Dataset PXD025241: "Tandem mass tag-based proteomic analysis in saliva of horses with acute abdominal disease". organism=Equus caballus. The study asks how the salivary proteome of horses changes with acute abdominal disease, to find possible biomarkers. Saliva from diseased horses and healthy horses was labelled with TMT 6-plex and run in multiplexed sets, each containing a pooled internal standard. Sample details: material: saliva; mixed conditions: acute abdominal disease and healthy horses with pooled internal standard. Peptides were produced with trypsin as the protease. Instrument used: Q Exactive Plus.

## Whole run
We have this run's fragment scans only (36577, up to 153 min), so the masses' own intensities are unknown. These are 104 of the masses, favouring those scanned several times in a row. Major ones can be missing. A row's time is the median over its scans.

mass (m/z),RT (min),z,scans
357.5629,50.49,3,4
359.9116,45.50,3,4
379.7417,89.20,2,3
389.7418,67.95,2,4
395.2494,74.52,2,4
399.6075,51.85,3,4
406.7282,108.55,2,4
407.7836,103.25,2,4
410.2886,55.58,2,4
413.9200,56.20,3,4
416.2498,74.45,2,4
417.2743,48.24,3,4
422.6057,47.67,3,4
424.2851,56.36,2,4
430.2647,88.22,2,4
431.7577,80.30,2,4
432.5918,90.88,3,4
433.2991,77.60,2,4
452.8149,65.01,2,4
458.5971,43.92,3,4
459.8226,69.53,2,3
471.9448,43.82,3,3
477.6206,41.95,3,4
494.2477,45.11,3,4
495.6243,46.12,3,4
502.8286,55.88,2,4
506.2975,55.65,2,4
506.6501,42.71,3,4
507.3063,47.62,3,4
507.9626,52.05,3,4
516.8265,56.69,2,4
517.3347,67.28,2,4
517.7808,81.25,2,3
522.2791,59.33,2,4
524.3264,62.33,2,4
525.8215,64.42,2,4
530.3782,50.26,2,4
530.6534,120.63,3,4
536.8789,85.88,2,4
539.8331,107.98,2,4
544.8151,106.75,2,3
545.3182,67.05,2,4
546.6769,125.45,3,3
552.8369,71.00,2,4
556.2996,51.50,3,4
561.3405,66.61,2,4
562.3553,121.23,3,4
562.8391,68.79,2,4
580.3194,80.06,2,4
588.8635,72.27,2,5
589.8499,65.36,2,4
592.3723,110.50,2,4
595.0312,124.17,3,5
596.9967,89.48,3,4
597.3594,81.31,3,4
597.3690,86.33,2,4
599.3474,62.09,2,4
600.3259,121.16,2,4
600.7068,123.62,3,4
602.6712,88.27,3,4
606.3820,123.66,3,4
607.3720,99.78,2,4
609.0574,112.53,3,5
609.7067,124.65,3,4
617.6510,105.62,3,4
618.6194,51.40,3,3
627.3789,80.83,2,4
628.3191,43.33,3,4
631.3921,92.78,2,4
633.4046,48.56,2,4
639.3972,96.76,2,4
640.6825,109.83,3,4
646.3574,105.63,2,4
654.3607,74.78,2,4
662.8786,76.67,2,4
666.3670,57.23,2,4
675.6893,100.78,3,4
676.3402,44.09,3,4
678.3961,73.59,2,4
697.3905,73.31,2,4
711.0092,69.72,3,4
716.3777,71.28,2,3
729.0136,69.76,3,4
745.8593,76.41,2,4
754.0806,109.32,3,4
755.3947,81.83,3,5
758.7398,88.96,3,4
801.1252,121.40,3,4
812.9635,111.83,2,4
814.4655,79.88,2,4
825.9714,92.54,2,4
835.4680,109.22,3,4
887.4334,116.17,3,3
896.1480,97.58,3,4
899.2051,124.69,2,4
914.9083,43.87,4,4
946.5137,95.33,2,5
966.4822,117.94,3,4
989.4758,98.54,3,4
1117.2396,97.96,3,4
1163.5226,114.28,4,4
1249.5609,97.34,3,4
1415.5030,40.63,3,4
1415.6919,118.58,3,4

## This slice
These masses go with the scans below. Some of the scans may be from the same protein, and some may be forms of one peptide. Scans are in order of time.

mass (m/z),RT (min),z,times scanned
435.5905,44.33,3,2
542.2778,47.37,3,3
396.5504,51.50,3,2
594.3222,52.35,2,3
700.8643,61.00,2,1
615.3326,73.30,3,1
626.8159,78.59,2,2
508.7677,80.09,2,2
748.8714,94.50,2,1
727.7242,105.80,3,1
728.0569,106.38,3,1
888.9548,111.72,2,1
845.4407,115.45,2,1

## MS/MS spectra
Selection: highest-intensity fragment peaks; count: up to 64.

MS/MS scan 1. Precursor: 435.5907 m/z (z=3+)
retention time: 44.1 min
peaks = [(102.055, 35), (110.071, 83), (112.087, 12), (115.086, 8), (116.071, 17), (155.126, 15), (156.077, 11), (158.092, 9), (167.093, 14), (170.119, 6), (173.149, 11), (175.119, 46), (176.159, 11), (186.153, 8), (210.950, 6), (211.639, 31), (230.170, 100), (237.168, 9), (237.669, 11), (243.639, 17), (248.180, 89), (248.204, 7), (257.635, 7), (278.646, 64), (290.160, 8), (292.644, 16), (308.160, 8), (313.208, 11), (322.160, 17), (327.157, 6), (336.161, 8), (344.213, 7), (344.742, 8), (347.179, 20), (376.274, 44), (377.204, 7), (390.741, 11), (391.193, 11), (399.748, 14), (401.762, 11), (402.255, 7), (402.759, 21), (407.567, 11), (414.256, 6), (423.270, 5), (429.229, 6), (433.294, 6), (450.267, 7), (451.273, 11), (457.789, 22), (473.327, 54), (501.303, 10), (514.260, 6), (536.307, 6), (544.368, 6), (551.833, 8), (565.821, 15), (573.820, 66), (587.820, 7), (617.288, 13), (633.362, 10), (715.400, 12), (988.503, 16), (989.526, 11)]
Putative IDs: not identified

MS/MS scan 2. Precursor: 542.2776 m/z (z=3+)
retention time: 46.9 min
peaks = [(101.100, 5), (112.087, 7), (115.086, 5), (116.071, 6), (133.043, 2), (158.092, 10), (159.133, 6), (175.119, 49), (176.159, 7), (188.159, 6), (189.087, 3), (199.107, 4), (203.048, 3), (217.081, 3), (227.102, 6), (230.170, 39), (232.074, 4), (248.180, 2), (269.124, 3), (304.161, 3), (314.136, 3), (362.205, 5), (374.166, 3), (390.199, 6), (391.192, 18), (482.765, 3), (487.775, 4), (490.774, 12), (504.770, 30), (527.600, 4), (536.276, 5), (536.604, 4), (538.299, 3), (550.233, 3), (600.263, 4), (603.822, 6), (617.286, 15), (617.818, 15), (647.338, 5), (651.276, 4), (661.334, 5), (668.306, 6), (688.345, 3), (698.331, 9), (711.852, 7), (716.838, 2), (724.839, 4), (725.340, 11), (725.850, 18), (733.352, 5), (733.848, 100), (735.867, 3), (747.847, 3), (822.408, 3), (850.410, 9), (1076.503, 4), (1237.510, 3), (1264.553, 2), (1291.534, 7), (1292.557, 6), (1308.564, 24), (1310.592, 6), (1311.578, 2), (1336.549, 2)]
Putative IDs: {"[TMT6plex]-C[Carbamidomethyl]C[Carbamidomethyl]TK[TMT6plex]PESER": 0.99}
What each peak is:
* 175.119 = y1
* 304.161 = y2
* 391.192 = y3
* 617.286 = y5
* 487.775 = y6^2
* 538.299 = y7^2
* 390.199 = b1
* 550.233 = b2
* 651.276 = b3
* 504.770 = b4^2
* 617.818 = b6^2
* 661.334 = b7^2
* 725.850 = b8^2
* 158.092 = y1-NH3
* 374.166 = y3-NH3
* 600.263 = y5-NH3
* 362.205 = a1
* 536.276 = precursor-H2O^3
* 536.604 = precursor-NH3^3
* 314.136 = int. PES
* 112.087 = R-NH3 immonium
* 133.043 = C(cam) immonium
* 230.170 = whole tag

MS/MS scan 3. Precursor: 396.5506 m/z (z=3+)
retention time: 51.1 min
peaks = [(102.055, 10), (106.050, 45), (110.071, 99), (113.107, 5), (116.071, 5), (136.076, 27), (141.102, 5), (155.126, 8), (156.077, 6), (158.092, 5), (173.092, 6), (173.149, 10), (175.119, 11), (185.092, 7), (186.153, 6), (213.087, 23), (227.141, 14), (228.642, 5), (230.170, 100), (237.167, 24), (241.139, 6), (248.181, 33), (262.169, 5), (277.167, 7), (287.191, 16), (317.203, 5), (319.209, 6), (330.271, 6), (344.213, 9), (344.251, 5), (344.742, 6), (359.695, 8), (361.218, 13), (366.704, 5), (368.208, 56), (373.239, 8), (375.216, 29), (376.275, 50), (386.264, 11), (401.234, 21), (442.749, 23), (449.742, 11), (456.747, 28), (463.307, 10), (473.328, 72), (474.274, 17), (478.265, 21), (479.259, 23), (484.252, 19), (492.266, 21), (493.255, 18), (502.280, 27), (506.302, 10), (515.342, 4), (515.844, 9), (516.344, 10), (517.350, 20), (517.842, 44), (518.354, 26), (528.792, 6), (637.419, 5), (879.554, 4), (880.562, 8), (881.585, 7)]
Putative IDs: {"[TMT6plex]-RHPEYAVS": 0.99}
What each peak is:
* 106.050 = y1
* 262.169 = b2^2
* 375.216 = b4^2
* 456.747 = b5^2
* 492.266 = b6^2
* 506.302 = b2-NH3
* 366.704 = b4-NH3^2
* 102.055 = E immonium
* 110.071 = H immonium
* 136.076 = Y immonium
* 230.170 = whole tag

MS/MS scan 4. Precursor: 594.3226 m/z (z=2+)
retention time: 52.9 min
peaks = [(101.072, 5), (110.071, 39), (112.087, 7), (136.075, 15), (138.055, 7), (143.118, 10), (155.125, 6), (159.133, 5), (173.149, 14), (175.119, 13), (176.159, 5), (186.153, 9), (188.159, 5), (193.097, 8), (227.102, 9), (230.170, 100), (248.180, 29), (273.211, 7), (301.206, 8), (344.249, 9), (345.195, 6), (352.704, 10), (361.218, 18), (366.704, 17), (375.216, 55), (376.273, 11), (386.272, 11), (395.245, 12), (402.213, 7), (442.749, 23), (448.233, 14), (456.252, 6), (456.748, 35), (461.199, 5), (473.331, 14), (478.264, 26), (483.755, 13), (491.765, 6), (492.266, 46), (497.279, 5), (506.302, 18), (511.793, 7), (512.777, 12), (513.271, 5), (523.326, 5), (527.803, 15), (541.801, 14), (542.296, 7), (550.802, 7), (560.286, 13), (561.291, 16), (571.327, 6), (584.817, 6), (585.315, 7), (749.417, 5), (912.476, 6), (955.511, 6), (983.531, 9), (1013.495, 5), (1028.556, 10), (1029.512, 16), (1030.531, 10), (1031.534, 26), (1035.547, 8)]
The same neutral mass as scan 3, at another charge, but 2 min later. The peaks in common include scan 3's b4^2, b5^2 and b6^2.
Putative IDs: {"[TMT6plex]-RHPEYAVS": 0.95}
What each peak is:
* 386.272 = b1
* 523.326 = b2
* 749.417 = b4
* 375.216 = b4^2
* 912.476 = b5
* 456.748 = b5^2
* 983.531 = b6
* 492.266 = b6^2
* 541.801 = b7^2
* 506.302 = b2-NH3
* 366.704 = b4-NH3^2
* 448.233 = b5-NH3^2
* 483.755 = b6-NH3^2
* 585.315 = precursor-H2O^2
* 461.199 = int. PEYA
* 110.071 = H immonium
* 112.087 = R-NH3 immonium
* 136.075 = Y immonium
* 230.170 = whole tag

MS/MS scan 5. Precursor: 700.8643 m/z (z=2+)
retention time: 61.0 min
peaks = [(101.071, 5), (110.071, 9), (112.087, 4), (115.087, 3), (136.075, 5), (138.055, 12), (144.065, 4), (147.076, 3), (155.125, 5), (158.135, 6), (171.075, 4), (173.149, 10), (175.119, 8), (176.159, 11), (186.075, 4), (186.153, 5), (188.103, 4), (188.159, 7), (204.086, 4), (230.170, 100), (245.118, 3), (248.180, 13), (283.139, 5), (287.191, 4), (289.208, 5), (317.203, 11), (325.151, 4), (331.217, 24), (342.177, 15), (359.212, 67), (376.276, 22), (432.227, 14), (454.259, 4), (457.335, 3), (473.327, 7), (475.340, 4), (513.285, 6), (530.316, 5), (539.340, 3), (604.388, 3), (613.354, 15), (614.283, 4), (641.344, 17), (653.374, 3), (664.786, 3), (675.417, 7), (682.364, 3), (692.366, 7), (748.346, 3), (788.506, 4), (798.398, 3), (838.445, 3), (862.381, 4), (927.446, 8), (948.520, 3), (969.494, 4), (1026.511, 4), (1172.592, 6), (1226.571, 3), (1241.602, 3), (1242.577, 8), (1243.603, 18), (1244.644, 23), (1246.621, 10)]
Putative IDs: {"[TMT6plex]-SDMGQNYK[TMT6plex]": 0.65}
What each peak is:
* 376.276 = y1
* 539.340 = y2
* 653.374 = y3
* 969.494 = y6
* 317.203 = b1
* 432.227 = b2
* 748.346 = b5
* 862.381 = b6
* 289.208 = a1
* 692.366 = precursor-NH3^2
* 101.071 = Q immonium
* 136.075 = Y immonium
* 230.170 = whole tag

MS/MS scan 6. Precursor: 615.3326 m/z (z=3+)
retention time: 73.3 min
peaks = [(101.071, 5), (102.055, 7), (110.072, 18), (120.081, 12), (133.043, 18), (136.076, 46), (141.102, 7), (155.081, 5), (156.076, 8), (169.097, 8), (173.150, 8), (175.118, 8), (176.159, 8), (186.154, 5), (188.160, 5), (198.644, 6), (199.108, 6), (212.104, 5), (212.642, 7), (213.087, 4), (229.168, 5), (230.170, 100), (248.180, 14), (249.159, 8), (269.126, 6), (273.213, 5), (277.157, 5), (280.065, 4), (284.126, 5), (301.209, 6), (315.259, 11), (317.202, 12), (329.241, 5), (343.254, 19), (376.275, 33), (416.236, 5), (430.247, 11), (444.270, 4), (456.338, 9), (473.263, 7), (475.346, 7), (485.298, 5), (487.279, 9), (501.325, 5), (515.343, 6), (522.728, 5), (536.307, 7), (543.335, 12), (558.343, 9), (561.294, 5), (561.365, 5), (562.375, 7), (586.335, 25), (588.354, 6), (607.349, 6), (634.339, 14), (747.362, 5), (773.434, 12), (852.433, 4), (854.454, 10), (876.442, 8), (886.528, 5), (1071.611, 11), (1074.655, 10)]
Putative IDs: {"[TMT6plex]-ENIPGNLPNEC[Carbamidomethyl]K[TMT6plex] at M+1": 0.85}
What each peak is:
* 376.275 = y1
* 536.307 = y2
* 876.442 = y5
* 586.335 = b3
* 854.454 = b6
* 558.343 = a3
* 102.055 = E immonium
* 133.043 = C(cam) immonium
* 230.170 = whole tag

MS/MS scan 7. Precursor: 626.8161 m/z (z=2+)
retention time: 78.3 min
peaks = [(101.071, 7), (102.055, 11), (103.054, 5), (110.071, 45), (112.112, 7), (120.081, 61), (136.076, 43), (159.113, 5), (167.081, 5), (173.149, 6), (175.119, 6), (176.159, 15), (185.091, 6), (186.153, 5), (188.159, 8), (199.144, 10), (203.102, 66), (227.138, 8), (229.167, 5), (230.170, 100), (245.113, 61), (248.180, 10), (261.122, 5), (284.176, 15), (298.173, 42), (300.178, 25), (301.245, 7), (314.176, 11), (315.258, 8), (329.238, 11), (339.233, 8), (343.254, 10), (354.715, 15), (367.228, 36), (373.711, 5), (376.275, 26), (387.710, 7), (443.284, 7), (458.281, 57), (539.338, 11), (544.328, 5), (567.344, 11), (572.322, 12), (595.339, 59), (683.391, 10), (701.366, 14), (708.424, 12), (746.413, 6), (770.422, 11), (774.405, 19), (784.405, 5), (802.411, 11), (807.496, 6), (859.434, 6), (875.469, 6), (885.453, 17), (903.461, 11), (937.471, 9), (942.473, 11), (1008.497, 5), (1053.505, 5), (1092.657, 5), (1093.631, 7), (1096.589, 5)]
Putative IDs: {"[TMT6plex]-HPYFYAPE": 0.90}
What each peak is:
* 245.113 = y2
* 367.228 = b1
* 774.405 = b4
* 387.710 = b4^2
* 937.471 = b5
* 1008.497 = b6
* 339.233 = a1
* 746.413 = a4
* 102.055 = E immonium
* 110.071 = H immonium
* 120.081 = F immonium
* 136.076 = Y immonium
* 230.170 = whole tag

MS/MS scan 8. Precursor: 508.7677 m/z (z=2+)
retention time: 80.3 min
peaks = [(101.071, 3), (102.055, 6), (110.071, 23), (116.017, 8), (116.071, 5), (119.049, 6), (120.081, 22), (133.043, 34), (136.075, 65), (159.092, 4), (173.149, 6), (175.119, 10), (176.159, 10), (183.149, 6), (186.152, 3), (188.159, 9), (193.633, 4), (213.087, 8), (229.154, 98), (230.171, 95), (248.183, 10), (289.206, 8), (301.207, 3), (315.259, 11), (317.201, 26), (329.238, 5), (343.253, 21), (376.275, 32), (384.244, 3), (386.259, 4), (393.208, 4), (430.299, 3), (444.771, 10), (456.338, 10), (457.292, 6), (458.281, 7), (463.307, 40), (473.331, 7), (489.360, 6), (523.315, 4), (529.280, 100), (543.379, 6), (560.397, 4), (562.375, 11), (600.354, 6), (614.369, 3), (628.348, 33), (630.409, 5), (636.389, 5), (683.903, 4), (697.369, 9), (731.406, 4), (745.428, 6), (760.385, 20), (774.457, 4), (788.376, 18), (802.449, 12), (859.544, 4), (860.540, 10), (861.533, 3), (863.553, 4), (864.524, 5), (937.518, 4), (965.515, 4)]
Putative IDs: {"[TMT6plex]-SPDVC[Carbamidomethyl]PL": 0.80}
What each peak is:
* 229.154 = y2
* 317.201 = b1
* 529.280 = b3
* 628.348 = b4
* 788.376 = b5
* 289.206 = a1
* 386.259 = a2
* 600.354 = a4
* 760.385 = a5
* 133.043 = C(cam) immonium
* 230.171 = whole tag

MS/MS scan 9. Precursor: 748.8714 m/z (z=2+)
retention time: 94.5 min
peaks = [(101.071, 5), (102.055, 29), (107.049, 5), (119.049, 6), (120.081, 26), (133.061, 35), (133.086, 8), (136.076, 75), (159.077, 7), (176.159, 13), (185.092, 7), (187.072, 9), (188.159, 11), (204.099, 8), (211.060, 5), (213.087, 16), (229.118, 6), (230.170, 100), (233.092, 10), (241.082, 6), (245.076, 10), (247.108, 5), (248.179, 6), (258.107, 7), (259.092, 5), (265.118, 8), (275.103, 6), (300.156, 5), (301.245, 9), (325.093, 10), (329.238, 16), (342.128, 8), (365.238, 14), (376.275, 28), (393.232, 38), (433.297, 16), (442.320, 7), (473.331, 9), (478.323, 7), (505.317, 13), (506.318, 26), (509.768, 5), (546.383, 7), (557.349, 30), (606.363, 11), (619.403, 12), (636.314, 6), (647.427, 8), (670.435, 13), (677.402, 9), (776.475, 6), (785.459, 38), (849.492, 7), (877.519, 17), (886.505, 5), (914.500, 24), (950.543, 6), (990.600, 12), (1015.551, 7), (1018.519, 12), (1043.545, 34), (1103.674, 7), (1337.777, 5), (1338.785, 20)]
Putative IDs: {"[TMT6plex]-VIDLDEEYSAN": 0.99}
What each peak is:
* 133.061 = y1
* 204.099 = y2
* 329.238 = b1
* 442.320 = b2
* 557.349 = b3
* 670.435 = b4
* 785.459 = b5
* 914.500 = b6
* 1043.545 = b7
* 187.072 = y2-NH3
* 301.245 = a1
* 886.505 = a6
* 1015.551 = a7
* 102.055 = E immonium
* 136.076 = Y immonium
* 230.170 = whole tag

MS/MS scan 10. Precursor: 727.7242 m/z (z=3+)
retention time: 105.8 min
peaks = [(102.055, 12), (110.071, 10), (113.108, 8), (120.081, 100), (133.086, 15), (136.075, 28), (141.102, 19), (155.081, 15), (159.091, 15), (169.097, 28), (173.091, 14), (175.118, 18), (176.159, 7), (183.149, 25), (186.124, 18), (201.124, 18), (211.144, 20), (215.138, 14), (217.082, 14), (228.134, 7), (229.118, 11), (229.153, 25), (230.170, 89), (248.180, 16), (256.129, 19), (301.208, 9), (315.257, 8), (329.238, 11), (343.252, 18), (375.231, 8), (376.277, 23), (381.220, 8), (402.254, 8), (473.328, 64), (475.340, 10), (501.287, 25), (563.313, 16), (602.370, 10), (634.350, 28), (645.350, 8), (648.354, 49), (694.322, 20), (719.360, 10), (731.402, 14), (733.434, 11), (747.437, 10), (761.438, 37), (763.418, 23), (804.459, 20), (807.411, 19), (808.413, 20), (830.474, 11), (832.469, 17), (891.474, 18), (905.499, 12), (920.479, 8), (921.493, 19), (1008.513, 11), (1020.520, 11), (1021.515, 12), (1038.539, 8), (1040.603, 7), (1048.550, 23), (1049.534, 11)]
Putative IDs: {"[TMT6plex]-VGDFIATDLDTGLASTTVR": 0.99}
What each peak is:
* 175.118 = y1
* 375.231 = y3
* 563.313 = y5
* 634.350 = y6
* 747.437 = y7
* 804.459 = y8
* 905.499 = y9
* 1020.520 = y10
* 329.238 = b1
* 501.287 = b3
* 648.354 = b4
* 761.438 = b5
* 832.469 = b6
* 1048.550 = b8
* 120.081 = F immonium
* 230.170 = whole tag
* 1021.515 = y10 13C

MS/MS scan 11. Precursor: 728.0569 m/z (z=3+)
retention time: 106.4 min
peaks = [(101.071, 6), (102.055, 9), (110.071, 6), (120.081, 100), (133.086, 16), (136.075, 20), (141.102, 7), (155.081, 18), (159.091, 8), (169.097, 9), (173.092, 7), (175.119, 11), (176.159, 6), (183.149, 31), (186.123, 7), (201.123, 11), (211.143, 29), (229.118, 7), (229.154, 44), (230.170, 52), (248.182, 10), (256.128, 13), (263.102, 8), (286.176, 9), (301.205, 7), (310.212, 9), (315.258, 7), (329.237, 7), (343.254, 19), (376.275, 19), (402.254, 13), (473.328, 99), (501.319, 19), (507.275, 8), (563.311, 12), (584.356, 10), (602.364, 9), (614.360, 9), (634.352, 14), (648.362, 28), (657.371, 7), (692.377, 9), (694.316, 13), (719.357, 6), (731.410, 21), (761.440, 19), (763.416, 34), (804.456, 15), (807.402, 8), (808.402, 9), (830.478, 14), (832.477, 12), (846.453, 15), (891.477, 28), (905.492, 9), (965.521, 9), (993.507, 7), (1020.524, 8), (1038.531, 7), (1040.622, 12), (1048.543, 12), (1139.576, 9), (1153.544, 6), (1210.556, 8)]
Putative IDs: {"[TMT6plex]-VGDFIATDLDTGLASTTVR at M+1": 0.99}
What each peak is:
* 175.119 = y1
* 563.311 = y5
* 634.352 = y6
* 804.456 = y8
* 905.492 = y9
* 1020.524 = y10
* 329.237 = b1
* 648.362 = b4
* 761.440 = b5
* 832.477 = b6
* 1048.543 = b8
* 286.176 = int. IAT
* 120.081 = F immonium
* 230.170 = whole tag

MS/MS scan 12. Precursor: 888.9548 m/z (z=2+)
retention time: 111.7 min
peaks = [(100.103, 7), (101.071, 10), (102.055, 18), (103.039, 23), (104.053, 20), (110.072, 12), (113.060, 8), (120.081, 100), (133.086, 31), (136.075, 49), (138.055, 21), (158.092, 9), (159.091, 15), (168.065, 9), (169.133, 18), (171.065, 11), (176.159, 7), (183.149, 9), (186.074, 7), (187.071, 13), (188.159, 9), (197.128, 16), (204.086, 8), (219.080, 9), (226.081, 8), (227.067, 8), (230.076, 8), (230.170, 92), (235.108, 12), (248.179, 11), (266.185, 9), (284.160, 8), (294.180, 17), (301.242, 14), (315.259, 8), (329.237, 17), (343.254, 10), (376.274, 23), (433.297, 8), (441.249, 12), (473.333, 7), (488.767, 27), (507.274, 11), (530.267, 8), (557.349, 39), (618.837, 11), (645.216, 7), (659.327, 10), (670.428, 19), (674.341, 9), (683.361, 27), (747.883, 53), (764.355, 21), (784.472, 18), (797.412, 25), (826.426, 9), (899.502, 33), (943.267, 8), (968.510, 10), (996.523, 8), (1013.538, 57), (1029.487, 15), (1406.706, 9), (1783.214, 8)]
Putative IDs: {"[TMT6plex]-VLDINDNPPVFSMS": 0.85}
What each peak is:
* 764.355 = y7
* 329.237 = b1
* 557.349 = b3
* 670.428 = b4
* 784.472 = b5
* 899.502 = b6
* 1013.538 = b7
* 219.080 = y2-H2O
* 996.523 = b7-NH3
* 301.242 = a1
* 294.180 = int. PPV
* 441.249 = int. PPVF
* 104.053 = M immonium
* 120.081 = F immonium
* 230.170 = whole tag

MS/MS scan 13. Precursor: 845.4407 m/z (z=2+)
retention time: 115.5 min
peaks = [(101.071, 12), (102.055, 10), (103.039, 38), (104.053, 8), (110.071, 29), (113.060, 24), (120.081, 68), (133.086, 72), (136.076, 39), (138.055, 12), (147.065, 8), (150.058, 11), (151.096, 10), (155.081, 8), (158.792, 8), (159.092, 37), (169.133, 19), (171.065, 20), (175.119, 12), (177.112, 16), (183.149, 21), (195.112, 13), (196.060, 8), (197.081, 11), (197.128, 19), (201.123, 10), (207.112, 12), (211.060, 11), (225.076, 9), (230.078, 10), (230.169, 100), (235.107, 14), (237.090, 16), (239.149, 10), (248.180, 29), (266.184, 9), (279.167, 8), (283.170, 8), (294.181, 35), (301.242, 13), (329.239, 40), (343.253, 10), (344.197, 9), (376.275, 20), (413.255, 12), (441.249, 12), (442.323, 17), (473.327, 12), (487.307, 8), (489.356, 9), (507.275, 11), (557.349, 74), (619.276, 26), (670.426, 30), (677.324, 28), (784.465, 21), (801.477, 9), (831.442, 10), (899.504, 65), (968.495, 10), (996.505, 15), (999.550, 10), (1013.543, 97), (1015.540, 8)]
Against scan 12, the neutral mass is about 87.03 Da lighter. Shared peaks include that scan's b1, b3, b4, b5, b6 and b7. Moved by the same mass: that scan's y7 to 677.324 (y6 here).
Putative IDs: {"[TMT6plex]-VLDINDNPPVFSM": 0.99}
What each peak is:
* 150.058 = y1
* 237.090 = y2
* 677.324 = y6
* 329.239 = b1
* 442.323 = b2
* 557.349 = b3
* 670.426 = b4
* 784.465 = b5
* 899.504 = b6
* 1013.543 = b7
* 996.505 = b7-NH3
* 301.242 = a1
* 294.181 = int. PPV
* 344.197 = int. PVF
* 441.249 = int. PPVF
* 104.053 = M immonium
* 120.081 = F immonium
* 230.169 = whole tag

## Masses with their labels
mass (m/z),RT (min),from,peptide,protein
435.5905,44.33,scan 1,unlabelled,-
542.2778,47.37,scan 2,[TMT6plex]-C[Carbamidomethyl]C[Carbamidomethyl]TK[TMT6plex]PESER,"ALB of Bos taurus, a contaminant"
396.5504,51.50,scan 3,[TMT6plex]-RHPEYAVS,"ALB of Bos taurus, a contaminant"
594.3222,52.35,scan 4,[TMT6plex]-RHPEYAVS,"ALB of Bos taurus, a contaminant"
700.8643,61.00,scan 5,[TMT6plex]-SDMGQNYK[TMT6plex] (uncertain),"DSG1, if the peptide is right"
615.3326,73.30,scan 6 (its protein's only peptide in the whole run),[TMT6plex]-ENIPGNLPNEC[Carbamidomethyl]K[TMT6plex] at M+1,MSMB (rests on one peptide)
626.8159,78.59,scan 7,[TMT6plex]-HPYFYAPE,"ALB of Bos taurus, a contaminant"
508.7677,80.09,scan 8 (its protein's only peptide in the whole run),[TMT6plex]-SPDVC[Carbamidomethyl]PL (uncertain),"Mucin 5AC, oligomeric mucus/gel-forming (A0A9L0RAU9), if the peptide is right (rests on one peptide)"
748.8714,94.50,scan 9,[TMT6plex]-VIDLDEEYSAN,DSG1
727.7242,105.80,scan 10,[TMT6plex]-VGDFIATDLDTGLASTTVR,DSG1
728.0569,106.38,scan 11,[TMT6plex]-VGDFIATDLDTGLASTTVR at M+1,DSG1
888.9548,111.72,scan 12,[TMT6plex]-VLDINDNPPVFSMS,DSG1
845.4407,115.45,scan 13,[TMT6plex]-VLDINDNPPVFSM,DSG1

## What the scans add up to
- Scans 2, 3, 4 and 7: 3 peptides of Albumin (ALB, P02769, Bos taurus), a common contaminant. These scans cover residues 169-176, 360-367 and 460-468 of its 607 residues.
- Scans 9, 10, 11, 12 and 13: 4 peptides of Desmoglein-1 (DSG1, A0A9L0QYD5). These scans cover residues 147-160, 292-302 and 404-422 of its 1050 residues. Scan 5 may belong here too.